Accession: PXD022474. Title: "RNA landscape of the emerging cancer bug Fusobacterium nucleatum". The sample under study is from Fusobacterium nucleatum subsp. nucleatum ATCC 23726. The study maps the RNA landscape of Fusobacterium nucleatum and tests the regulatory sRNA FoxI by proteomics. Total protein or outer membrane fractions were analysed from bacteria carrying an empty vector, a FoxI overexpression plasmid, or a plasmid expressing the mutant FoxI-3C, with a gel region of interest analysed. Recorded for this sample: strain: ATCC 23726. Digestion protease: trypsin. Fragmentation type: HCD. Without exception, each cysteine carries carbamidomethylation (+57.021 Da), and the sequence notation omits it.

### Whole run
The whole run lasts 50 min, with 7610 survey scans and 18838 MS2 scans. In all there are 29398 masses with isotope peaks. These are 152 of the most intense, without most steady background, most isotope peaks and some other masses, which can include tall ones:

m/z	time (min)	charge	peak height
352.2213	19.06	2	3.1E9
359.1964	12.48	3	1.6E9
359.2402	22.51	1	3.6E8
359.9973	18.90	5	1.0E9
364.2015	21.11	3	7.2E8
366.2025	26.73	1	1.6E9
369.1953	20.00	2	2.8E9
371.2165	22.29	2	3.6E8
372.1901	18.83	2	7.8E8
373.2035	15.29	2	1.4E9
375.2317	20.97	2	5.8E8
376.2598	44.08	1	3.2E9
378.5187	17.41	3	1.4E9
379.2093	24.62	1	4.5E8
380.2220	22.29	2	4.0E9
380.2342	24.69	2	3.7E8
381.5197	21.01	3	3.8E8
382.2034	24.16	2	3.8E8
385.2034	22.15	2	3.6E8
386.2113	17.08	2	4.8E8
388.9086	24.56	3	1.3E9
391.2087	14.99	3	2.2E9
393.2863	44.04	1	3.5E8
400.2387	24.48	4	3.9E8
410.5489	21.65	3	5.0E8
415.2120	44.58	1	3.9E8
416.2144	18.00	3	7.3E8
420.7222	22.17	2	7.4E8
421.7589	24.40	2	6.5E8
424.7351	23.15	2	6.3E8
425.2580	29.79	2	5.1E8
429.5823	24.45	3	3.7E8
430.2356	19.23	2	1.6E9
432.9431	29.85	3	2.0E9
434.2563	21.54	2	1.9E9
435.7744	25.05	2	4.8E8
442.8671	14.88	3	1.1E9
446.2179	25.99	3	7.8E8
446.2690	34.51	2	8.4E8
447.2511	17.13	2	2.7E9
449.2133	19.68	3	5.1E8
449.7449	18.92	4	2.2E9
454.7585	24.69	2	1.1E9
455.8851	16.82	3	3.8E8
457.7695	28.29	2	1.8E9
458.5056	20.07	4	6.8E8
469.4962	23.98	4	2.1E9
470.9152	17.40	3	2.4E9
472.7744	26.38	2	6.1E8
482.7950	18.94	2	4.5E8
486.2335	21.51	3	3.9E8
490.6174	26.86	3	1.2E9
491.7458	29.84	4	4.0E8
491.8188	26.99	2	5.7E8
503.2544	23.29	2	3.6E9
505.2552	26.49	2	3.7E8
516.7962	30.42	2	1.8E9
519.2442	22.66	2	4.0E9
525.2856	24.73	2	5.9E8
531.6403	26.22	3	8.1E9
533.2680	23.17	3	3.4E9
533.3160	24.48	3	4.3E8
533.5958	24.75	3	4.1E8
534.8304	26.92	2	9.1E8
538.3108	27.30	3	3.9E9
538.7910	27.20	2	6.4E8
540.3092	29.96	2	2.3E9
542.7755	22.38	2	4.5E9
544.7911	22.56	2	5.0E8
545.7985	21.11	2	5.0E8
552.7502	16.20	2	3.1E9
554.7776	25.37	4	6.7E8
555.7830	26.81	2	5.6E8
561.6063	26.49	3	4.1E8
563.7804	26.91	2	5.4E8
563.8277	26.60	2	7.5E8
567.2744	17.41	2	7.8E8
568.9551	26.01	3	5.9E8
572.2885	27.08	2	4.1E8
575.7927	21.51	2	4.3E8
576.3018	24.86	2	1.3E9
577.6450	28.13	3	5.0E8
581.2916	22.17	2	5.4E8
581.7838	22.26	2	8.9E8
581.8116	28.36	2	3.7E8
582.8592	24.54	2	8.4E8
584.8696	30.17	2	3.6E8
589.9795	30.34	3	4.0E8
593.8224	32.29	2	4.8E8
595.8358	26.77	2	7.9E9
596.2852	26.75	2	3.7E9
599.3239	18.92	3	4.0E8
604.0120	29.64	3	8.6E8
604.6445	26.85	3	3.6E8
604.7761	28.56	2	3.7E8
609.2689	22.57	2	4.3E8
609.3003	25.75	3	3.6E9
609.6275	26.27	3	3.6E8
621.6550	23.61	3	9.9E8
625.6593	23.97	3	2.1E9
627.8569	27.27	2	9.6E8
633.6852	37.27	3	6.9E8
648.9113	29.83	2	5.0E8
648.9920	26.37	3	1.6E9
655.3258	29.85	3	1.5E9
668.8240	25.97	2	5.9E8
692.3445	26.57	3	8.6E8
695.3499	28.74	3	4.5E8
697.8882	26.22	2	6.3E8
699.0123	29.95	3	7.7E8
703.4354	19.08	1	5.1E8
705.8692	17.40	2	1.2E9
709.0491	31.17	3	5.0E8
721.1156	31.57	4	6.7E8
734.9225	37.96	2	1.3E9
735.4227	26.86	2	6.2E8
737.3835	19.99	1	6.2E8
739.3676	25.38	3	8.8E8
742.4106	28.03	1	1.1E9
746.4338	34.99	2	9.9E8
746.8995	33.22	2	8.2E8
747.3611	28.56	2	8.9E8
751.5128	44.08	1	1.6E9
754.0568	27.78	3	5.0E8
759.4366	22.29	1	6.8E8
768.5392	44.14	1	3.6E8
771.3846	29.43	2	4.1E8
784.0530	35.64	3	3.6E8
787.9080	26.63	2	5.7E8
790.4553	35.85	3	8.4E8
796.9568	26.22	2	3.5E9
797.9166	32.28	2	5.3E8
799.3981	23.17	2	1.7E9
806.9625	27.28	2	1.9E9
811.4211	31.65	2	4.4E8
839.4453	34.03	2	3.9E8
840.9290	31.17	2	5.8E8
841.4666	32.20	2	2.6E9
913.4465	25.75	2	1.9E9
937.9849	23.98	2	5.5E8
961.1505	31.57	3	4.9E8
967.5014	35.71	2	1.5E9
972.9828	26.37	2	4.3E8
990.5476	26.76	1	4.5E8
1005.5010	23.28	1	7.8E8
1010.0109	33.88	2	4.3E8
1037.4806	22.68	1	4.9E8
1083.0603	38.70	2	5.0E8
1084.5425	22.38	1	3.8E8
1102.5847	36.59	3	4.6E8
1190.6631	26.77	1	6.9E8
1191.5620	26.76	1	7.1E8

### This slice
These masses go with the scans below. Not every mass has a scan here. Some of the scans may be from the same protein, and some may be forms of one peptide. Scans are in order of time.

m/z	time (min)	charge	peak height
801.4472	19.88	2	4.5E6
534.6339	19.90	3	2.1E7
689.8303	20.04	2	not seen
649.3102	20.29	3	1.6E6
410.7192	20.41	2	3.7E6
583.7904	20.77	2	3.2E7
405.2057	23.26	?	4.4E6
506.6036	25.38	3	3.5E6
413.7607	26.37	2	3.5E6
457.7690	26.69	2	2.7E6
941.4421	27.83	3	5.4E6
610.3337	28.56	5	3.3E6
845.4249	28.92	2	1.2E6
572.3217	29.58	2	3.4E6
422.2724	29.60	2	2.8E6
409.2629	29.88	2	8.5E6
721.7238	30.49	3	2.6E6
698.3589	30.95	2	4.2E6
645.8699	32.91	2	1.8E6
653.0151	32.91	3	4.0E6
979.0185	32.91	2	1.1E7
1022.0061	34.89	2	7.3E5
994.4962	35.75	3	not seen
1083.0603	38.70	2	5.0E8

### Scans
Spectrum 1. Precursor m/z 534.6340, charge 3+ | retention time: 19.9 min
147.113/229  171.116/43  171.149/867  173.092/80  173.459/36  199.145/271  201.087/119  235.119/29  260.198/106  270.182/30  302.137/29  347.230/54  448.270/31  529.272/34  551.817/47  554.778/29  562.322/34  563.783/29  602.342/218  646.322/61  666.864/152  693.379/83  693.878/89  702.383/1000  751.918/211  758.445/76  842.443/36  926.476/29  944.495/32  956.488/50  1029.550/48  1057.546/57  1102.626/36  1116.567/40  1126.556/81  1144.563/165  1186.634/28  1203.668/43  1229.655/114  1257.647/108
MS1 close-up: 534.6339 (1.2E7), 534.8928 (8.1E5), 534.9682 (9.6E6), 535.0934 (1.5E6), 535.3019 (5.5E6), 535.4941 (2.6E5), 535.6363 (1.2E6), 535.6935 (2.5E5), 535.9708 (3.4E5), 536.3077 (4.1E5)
Match: VVAETSTRPVNTSIK (confident)
Fragment ions:
147.113 → y_1
260.198 → y_2
347.230 → y_3
562.322 → y_5
758.445 → y_7
1102.626 → y_10
551.817 → y_10^2+
1203.668 → y_11
602.342 → y_11^2+
666.864 → y_12^2+
702.383 → y_13^2+
751.918 → y_14^2+
199.145 → b_2
270.182 → b_3
693.379 → y_13-H2O^2+
171.149 → a_2
173.092 → internal-AE-CO
201.087 → internal-AE
302.137 → internal-AET
693.878 → y_13-H2O^2+ isotope

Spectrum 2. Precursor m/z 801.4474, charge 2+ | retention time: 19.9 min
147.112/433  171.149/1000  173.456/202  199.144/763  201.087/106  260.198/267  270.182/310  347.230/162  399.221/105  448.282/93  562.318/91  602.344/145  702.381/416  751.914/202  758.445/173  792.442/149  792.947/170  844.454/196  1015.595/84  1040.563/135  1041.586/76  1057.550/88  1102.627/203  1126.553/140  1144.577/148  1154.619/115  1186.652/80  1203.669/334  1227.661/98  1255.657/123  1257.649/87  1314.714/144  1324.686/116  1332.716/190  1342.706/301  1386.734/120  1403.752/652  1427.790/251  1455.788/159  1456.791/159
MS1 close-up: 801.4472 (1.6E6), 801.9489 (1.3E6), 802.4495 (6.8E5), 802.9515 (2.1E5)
Same neutral mass as scan 1, in a different charge state and at about the same time. Recurring here: that scan's y_3, y_5, y_7, y_10, y_11, y_11^2+, y_13^2+ and y_14^2+.
Match: VVAETSTRPVNTSIK (confident)
Fragment ions:
147.112 → y_1
260.198 → y_2
347.230 → y_3
448.282 → y_4
562.318 → y_5
758.445 → y_7
1015.595 → y_9
1102.627 → y_10
1203.669 → y_11
602.344 → y_11^2+
1332.716 → y_12
1403.752 → y_13
702.381 → y_13^2+
751.914 → y_14^2+
199.144 → b_2
270.182 → b_3
399.221 → b_4
844.454 → b_8
1040.563 → b_10
1154.619 → b_11
1255.657 → b_12
1342.706 → b_13
1455.788 → b_14
1186.652 → y_11-NH3
1314.714 → y_12-H2O
1386.734 → y_13-NH3
1324.686 → b_13-H2O
171.149 → a_2
1427.790 → a_14
792.442 → precursor-H2O^2+
792.947 → precursor-NH3^2+
201.087 → internal-AE
1456.791 → b_14 isotope

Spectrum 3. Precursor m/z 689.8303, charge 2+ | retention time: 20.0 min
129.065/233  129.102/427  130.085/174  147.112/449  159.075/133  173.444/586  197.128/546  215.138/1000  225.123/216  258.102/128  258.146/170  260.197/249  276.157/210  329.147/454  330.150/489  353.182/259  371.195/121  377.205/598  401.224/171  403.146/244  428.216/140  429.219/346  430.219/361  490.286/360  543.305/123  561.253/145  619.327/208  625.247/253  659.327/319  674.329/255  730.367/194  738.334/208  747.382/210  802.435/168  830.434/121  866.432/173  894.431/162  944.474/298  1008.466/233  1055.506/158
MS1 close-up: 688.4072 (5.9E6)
Match: EIQNM(+15.99)QELTEK (confident)
Fragment ions:
147.112 → y_1
276.157 → y_2
377.205 → y_3
490.286 → y_4
619.327 → y_5
747.382 → y_6
894.431 → y_7
1008.466 → y_8
371.195 → b_3
129.102 → y_1-H2O
130.085 → y_1-NH3
258.146 → y_2-H2O
730.367 → y_6-NH3
944.474 → y_8-CH4SO
225.123 → b_2-H2O
353.182 → b_3-H2O
215.138 → a_2

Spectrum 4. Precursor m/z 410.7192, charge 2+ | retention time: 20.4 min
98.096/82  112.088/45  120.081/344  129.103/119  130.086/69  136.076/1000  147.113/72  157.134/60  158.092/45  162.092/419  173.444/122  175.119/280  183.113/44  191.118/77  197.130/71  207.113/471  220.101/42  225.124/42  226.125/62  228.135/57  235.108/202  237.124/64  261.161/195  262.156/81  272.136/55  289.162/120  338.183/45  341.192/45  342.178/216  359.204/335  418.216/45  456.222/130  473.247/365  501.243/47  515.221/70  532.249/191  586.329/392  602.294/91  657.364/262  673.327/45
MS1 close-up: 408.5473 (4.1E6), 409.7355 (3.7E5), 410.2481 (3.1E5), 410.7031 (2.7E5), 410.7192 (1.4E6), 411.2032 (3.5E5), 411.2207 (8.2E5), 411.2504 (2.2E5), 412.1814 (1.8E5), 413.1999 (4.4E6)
Match: YAINPSR (confident)
Fragment ions:
175.119 → y_1
262.156 → y_2
359.204 → y_3
473.247 → y_4
237.124 → y_4^2+
586.329 → y_5
657.364 → y_6
235.108 → b_2
158.092 → y_1-NH3
341.192 → y_3-H2O
342.178 → y_3-NH3
456.222 → y_4-NH3
207.113 → a_2
228.135 → internal-IN
112.088 → imm. R-NH3
136.076 → imm. Y

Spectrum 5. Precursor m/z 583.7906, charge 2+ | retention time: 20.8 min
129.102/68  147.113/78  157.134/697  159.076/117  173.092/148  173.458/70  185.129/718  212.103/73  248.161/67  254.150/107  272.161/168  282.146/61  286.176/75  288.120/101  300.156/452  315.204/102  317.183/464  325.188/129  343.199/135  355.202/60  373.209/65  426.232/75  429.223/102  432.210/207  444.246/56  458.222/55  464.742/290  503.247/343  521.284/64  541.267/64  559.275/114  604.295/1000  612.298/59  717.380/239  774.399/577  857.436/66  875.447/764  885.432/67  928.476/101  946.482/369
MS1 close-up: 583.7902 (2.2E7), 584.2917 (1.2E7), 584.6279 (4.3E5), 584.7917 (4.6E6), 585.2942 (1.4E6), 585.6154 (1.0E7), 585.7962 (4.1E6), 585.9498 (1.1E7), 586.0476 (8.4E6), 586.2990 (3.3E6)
Match: none found

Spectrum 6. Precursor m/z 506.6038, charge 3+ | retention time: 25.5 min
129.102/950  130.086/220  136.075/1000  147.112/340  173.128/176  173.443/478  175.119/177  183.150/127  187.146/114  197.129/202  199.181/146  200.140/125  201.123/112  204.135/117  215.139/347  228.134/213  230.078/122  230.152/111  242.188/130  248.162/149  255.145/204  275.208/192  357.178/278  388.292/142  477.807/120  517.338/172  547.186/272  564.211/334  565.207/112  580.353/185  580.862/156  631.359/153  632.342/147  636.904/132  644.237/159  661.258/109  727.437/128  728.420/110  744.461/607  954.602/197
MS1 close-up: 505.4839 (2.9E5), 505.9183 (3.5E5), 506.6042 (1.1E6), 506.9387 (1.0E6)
Match: YGNDNPINIELKK (confident)
Fragment ions:
147.112 → y_1
275.208 → y_2
388.292 → y_3
517.338 → y_4
744.461 → y_6
954.602 → y_8
477.807 → y_8^2+
564.211 → b_5
661.258 → b_6
129.102 → y_1-H2O
130.086 → y_1-NH3
727.437 → y_6-NH3
547.186 → b_5-NH3
644.237 → b_6-NH3
200.140 → internal-IN-CO
228.134 → internal-IN
230.078 → internal-ND
242.188 → internal-LK
357.178 → internal-NIE
136.075 → imm. Y

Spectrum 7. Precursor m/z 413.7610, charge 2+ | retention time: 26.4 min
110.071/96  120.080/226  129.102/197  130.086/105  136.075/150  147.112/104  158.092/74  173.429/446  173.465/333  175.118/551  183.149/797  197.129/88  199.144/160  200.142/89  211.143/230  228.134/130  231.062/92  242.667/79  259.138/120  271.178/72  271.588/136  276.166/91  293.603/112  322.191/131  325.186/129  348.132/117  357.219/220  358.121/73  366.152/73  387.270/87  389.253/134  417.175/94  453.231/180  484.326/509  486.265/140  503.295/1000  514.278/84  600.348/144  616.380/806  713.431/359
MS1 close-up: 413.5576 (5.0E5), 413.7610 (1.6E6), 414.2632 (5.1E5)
Match: LPINITR (confident)
Fragment ions:
175.118 → y_1
276.166 → y_2
389.253 → y_3
503.295 → y_4
616.380 → y_5
713.431 → y_6
357.219 → y_6^2+
211.143 → b_2
158.092 → y_1-NH3
259.138 → y_2-NH3
486.265 → y_4-NH3
183.149 → a_2
228.134 → internal-IN
325.186 → internal-PIN

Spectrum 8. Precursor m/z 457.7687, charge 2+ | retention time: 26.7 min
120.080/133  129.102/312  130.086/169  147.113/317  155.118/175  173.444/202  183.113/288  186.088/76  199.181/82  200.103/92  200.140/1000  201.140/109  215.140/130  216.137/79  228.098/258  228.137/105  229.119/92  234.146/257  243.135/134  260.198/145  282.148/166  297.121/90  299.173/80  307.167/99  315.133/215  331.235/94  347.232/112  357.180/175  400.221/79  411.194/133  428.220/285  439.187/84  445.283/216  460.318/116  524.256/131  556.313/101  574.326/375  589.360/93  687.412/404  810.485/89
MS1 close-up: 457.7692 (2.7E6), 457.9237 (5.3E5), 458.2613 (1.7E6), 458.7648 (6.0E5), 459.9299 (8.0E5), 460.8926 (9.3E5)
Match: NLIENAIK (confident)
Fragment ions:
147.113 → y_1
260.198 → y_2
331.235 → y_3
445.283 → y_4
574.326 → y_5
687.412 → y_6
228.137 → b_2
129.102 → y_1-H2O
130.086 → y_1-NH3
556.313 → y_5-H2O
200.140 → a_2
186.088 → internal-NA
215.140 → internal-IE-CO
243.135 → internal-IE
297.121 → internal-ENA-H2O
299.173 → internal-NAI
315.133 → internal-ENA
357.180 → internal-IEN
428.220 → internal-IENA

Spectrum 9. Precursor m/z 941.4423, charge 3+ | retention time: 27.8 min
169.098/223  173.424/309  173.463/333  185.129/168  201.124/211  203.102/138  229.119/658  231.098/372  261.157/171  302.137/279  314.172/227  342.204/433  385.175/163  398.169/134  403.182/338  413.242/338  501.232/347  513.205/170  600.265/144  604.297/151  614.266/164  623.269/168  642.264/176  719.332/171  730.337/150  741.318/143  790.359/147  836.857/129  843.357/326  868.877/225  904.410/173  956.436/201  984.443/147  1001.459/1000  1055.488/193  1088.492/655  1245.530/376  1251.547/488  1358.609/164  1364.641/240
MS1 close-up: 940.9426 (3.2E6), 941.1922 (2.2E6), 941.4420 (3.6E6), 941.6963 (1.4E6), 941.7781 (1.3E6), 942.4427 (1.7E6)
Match: TEATPETQGSNELVIYSPNADDEVNK selected as M+1 (confident)
Fragment ions:
261.157 → y_2
604.297 → y_5
719.332 → y_6
790.359 → y_7
904.410 → y_8
1001.459 → y_9
501.232 → y_9^2+
1088.492 → y_10
1251.547 → y_11
1364.641 → y_12
231.098 → b_2
302.137 → b_3
403.182 → b_4
730.337 → b_7
1245.530 → b_12
1358.609 → b_13
385.175 → b_4-H2O
984.443 → b_10-H2O
203.102 → a_2
201.124 → internal-EV-CO
229.119 → internal-EV
342.204 → internal-ELV
398.169 → internal-PNAD
600.265 → internal-PETQGS

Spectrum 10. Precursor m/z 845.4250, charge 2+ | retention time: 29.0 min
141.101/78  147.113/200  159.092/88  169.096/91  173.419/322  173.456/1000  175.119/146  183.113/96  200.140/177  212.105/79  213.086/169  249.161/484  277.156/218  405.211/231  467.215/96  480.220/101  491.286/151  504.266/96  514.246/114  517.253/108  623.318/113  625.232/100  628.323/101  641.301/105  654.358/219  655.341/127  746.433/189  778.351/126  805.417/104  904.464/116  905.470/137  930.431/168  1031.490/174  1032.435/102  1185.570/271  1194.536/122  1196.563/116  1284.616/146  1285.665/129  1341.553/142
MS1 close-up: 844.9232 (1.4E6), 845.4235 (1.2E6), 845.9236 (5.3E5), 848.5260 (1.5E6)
Match: YLQVSTDEVYGSLSK selected as M+1 (probable)
Fragment ions:
147.113 → y_1
491.286 → y_5
654.358 → y_6
1185.570 → y_11
1284.616 → y_12
277.156 → b_2
405.211 → b_3
249.161 → a_2

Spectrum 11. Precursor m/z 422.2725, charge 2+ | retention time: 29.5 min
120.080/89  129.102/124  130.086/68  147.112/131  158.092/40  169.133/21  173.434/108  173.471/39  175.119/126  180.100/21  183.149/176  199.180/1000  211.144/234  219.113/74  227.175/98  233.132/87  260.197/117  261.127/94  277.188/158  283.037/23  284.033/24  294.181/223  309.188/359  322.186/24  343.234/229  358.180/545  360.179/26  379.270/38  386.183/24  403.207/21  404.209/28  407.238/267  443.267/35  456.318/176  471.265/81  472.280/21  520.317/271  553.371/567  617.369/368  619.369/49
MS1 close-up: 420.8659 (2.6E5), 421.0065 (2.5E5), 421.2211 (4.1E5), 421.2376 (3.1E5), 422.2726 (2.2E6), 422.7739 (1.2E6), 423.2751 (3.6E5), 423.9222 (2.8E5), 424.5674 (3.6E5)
Match: LIPLM(+15.99)IK (probable)
Fragment ions:
147.112 → y_1
260.197 → y_2
520.317 → y_4
617.369 → y_5
309.188 → y_5^2+
227.175 → b_2
129.102 → y_1-H2O
130.086 → y_1-NH3
343.234 → y_3-CH4SO
456.318 → y_4-CH4SO
553.371 → y_5-CH4SO
277.188 → y_5-CH4SO^2+
199.180 → a_2
183.149 → internal-IP-CO
211.144 → internal-IP
233.132 → internal-LM(+15.99)-CO
261.127 → internal-LM(+15.99)
358.180 → internal-PLM(+15.99)
471.265 → internal-IPLM(+15.99)

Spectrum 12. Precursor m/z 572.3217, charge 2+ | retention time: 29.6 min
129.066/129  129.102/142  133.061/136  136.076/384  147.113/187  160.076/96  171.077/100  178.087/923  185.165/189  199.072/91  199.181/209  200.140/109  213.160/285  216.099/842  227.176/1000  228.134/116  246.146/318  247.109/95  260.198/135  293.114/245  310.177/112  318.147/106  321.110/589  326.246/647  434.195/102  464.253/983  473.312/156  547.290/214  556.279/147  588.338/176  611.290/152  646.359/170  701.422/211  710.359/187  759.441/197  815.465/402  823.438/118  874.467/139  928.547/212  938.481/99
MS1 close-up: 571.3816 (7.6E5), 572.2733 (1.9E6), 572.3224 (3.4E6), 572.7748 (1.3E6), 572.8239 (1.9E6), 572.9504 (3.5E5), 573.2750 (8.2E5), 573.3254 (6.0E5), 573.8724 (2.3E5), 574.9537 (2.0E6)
Match: TNINLDNVLK (confident)
Fragment ions:
147.113 → y_1
260.198 → y_2
473.312 → y_4
588.338 → y_5
701.422 → y_6
815.465 → y_7
928.547 → y_8
216.099 → b_2
129.102 → y_1-H2O
199.072 → b_2-NH3

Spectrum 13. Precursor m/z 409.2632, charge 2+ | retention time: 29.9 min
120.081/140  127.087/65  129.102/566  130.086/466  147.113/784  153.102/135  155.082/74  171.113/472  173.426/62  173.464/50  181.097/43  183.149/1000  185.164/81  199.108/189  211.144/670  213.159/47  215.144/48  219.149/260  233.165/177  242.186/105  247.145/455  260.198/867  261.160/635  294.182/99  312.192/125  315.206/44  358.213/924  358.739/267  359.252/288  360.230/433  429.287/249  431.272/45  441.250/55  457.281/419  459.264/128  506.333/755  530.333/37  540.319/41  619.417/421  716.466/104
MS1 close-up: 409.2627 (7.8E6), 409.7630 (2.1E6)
Match: TPIFVIK (confident)
Fragment ions:
147.113 → y_1
260.198 → y_2
506.333 → y_4
619.417 → y_5
716.466 → y_6
358.739 → y_6^2+
199.108 → b_2
312.192 → b_3
459.264 → b_4
129.102 → y_1-H2O
130.086 → y_1-NH3
242.186 → y_2-H2O
181.097 → b_2-H2O
294.182 → b_3-H2O
441.250 → b_4-H2O
540.319 → b_5-H2O
171.113 → a_2
183.149 → internal-PI-CO
185.164 → internal-VI-CO
211.144 → internal-PI
213.159 → internal-VI
219.149 → internal-FV-CO
233.165 → internal-IF-CO
247.145 → internal-FV
261.160 → internal-IF
358.213 → internal-PIF
360.230 → internal-IFV
457.281 → internal-PIFV
120.081 → imm. F

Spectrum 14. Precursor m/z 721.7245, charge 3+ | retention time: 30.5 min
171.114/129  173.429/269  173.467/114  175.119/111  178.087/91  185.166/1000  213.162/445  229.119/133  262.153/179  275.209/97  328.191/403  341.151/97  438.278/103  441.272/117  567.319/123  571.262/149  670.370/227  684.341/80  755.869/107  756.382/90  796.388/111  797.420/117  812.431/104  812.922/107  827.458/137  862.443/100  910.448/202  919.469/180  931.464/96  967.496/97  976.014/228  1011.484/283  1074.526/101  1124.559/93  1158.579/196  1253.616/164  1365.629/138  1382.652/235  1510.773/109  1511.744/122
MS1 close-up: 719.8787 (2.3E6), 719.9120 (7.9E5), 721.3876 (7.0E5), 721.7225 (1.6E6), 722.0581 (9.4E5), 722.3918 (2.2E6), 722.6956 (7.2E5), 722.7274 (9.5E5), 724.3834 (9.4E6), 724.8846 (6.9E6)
Match: LVIDVLKEEITNNDEYKK (confident)
Fragment ions:
275.209 → y_2
438.278 → y_3
567.319 → y_4
796.388 → y_6
910.448 → y_7
1011.484 → y_8
1124.559 → y_9
1253.616 → y_10
1382.652 → y_11
1510.773 → y_12
755.869 → y_12^2+
812.431 → y_13^2+
919.469 → y_15^2+
976.014 → y_16^2+
213.162 → b_2
441.272 → b_4
1365.629 → y_11-NH3
967.496 → y_16-NH3^2+
185.166 → a_2
229.119 → internal-ID
328.191 → internal-VID

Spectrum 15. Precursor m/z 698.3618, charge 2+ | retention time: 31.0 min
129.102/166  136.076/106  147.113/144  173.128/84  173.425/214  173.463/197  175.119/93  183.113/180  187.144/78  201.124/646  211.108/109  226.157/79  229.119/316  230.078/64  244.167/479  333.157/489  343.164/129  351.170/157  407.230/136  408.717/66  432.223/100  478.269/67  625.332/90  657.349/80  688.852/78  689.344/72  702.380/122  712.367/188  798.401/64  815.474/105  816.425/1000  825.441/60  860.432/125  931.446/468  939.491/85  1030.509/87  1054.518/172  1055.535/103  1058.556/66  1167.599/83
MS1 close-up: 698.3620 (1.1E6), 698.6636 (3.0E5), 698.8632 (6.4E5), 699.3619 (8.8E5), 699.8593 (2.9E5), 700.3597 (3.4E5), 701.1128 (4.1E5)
Match: EVIDNLSFAYPK (confident)
Fragment ions:
147.113 → y_1
244.167 → y_2
407.230 → y_3
478.269 → y_4
625.332 → y_5
712.367 → y_6
825.441 → y_7
939.491 → y_8
1054.518 → y_9
1167.599 → y_10
229.119 → b_2
129.102 → y_1-H2O
211.108 → b_2-H2O
201.124 → a_2
689.344 → precursor-H2O^2+
343.164 → internal-IDN
136.076 → imm. Y

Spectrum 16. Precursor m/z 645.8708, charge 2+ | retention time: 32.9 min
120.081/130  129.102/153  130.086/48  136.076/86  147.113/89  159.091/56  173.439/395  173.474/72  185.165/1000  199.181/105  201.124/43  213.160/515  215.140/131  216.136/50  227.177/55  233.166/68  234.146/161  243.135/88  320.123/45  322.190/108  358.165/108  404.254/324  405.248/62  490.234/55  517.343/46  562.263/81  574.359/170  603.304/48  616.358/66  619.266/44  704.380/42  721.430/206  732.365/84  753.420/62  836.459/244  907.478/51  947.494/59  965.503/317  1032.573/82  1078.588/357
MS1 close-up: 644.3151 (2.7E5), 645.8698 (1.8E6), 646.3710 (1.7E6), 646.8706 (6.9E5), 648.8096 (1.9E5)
Match: VIIEDFGIGISK (confident)
Fragment ions:
147.113 → y_1
234.146 → y_2
404.254 → y_4
517.343 → y_5
574.359 → y_6
721.430 → y_7
836.459 → y_8
965.503 → y_9
1078.588 → y_10
213.160 → b_2
129.102 → y_1-H2O
130.086 → y_1-NH3
216.136 → y_2-H2O
947.494 → y_9-H2O
185.165 → a_2
199.181 → internal-II-CO
201.124 → internal-IS
215.140 → internal-IE-CO
227.177 → internal-II
243.135 → internal-IE
358.165 → internal-IED
120.081 → imm. F

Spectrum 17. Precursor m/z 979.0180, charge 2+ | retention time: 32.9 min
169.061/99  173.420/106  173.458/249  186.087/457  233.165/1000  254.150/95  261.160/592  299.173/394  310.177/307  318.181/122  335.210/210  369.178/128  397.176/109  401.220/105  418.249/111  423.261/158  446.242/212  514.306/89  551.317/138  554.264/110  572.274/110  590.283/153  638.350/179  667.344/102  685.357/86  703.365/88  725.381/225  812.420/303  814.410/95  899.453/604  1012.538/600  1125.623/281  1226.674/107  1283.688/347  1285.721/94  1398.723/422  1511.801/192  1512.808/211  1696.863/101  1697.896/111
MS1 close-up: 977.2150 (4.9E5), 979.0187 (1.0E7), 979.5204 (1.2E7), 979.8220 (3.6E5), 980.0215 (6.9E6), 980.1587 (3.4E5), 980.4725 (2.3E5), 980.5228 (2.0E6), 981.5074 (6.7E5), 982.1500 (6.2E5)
Match: FIGQLDGTILSSSSQIYK (confident)
Fragment ions:
310.177 → y_2
423.261 → y_3
551.317 → y_4
638.350 → y_5
725.381 → y_6
812.420 → y_7
899.453 → y_8
1012.538 → y_9
1125.623 → y_10
1226.674 → y_11
1283.688 → y_12
1398.723 → y_13
1511.801 → y_14
1696.863 → y_16
261.160 → b_2
318.181 → b_3
446.242 → b_4
814.410 → b_8-H2O
233.165 → a_2
418.249 → a_4
186.087 → internal-GQ
299.173 → internal-IGQ
1512.808 → y_14 isotope

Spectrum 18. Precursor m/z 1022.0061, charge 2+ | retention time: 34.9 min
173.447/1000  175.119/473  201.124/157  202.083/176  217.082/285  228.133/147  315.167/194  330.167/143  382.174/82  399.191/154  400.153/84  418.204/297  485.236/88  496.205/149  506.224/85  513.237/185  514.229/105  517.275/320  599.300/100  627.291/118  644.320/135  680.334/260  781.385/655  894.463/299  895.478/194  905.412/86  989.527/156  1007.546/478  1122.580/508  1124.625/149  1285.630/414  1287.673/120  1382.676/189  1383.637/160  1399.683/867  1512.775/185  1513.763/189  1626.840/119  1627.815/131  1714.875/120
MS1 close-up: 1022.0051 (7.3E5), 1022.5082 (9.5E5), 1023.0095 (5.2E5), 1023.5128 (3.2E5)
Match: TDISNINYDLITYVQDR (confident)
Fragment ions:
175.119 → y_1
418.204 → y_3
517.275 → y_4
680.334 → y_5
781.385 → y_6
894.463 → y_7
1007.546 → y_8
1122.580 → y_9
1285.630 → y_10
1399.683 → y_11
1512.775 → y_12
1626.840 → y_13
217.082 → b_2
330.167 → b_3
644.320 → b_6
989.527 → y_8-H2O
1382.676 → y_11-NH3
399.191 → b_4-H2O
513.237 → b_5-H2O
627.291 → b_6-NH3
201.124 → internal-IS
202.083 → internal-SN
228.133 → internal-NI
315.167 → internal-ISN
506.224 → internal-INYD

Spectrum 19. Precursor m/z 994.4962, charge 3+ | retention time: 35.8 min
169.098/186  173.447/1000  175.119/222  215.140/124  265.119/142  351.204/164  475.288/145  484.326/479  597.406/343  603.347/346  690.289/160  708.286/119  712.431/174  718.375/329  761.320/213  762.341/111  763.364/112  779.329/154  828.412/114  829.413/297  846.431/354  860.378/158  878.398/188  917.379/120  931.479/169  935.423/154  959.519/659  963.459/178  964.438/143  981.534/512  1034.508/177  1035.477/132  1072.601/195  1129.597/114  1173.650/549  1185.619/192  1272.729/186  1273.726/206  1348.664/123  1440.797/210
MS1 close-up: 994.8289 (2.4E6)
Match: ATADGEYAVGVTYENPAVTLLQDGATNLK (probable)
Fragment ions:
475.288 → y_4
603.347 → y_6
718.375 → y_7
846.431 → y_8
959.519 → y_9
1072.601 → y_10
1173.650 → y_11
1272.729 → y_12
1440.797 → y_14
708.286 → b_7
779.329 → b_8
878.398 → b_9
829.413 → y_8-NH3
860.378 → b_9-H2O
169.098 → internal-PA
215.140 → internal-TL
265.119 → internal-TY
1273.726 → y_12 isotope

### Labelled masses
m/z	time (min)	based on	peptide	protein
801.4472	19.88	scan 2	VVAETSTRPVNTSIK	ABC transporter, solute-binding protein (D5RBX4)
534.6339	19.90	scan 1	VVAETSTRPVNTSIK	ABC transporter, solute-binding protein (D5RBX4)
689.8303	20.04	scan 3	EIQNM(+15.99)QELTEK	histidine kinase (D5RB55)
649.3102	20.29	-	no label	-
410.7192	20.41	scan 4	YAINPSR	rfbB
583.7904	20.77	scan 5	no label	-
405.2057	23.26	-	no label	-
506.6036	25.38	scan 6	YGNDNPINIELKK	histidine kinase (D5RB55)
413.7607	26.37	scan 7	LPINITR	rfbB
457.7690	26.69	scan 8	NLIENAIK	histidine kinase (D5RB55)
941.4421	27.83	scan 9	TEATPETQGSNELVIYSPNADDEVNK selected as M+1	ABC transporter, solute-binding protein (D5RBX4)
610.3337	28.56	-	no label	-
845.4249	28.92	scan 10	YLQVSTDEVYGSLSK selected as M+1	rfbB
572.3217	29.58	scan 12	TNINLDNVLK	histidine kinase (D5RB55)
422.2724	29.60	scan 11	LIPLM(+15.99)IK	rfbB
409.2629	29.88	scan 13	TPIFVIK	histidine kinase (D5RB55)
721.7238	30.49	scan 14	LVIDVLKEEITNNDEYKK	rfbB
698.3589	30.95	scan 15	EVIDNLSFAYPK	histidine kinase (D5RB55)
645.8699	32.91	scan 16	VIIEDFGIGISK	histidine kinase (D5RB55)
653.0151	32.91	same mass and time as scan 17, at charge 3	FIGQLDGTILSSSSQIYK	ABC transporter, solute-binding protein (D5RBX4)
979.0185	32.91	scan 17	FIGQLDGTILSSSSQIYK	ABC transporter, solute-binding protein (D5RBX4)
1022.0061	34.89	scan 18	TDISNINYDLITYVQDR	rfbB
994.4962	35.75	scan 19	ATADGEYAVGVTYENPAVTLLQDGATNLK	ABC transporter, solute-binding protein (D5RBX4)
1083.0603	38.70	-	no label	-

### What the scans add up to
- Scans 1, 2, 9, 17 and 19: 4 peptides of ABC transporter, solute-binding protein (HMPREF0397_0709, D5RBX4). These scans cover residues 28-53, 211-257 and 299-313 of its 352 residues.
- Scans 3, 6, 8, 12, 13, 15 and 16: 7 peptides of histidine kinase (HMPREF0397_0440, D5RB55). These scans cover residues 235-241, 268-278, 293-314, 339-359 and 365-376 of its 434 residues.
- Scans 4, 7, 10, 11, 14 and 18: 6 peptides of dTDP-glucose 4,6-dehydratase (rfbB, D5RFF1). These scans cover residues 136-150, 215-221, 235-241, 300-317, 321-337 and 344-350 of its 400 residues.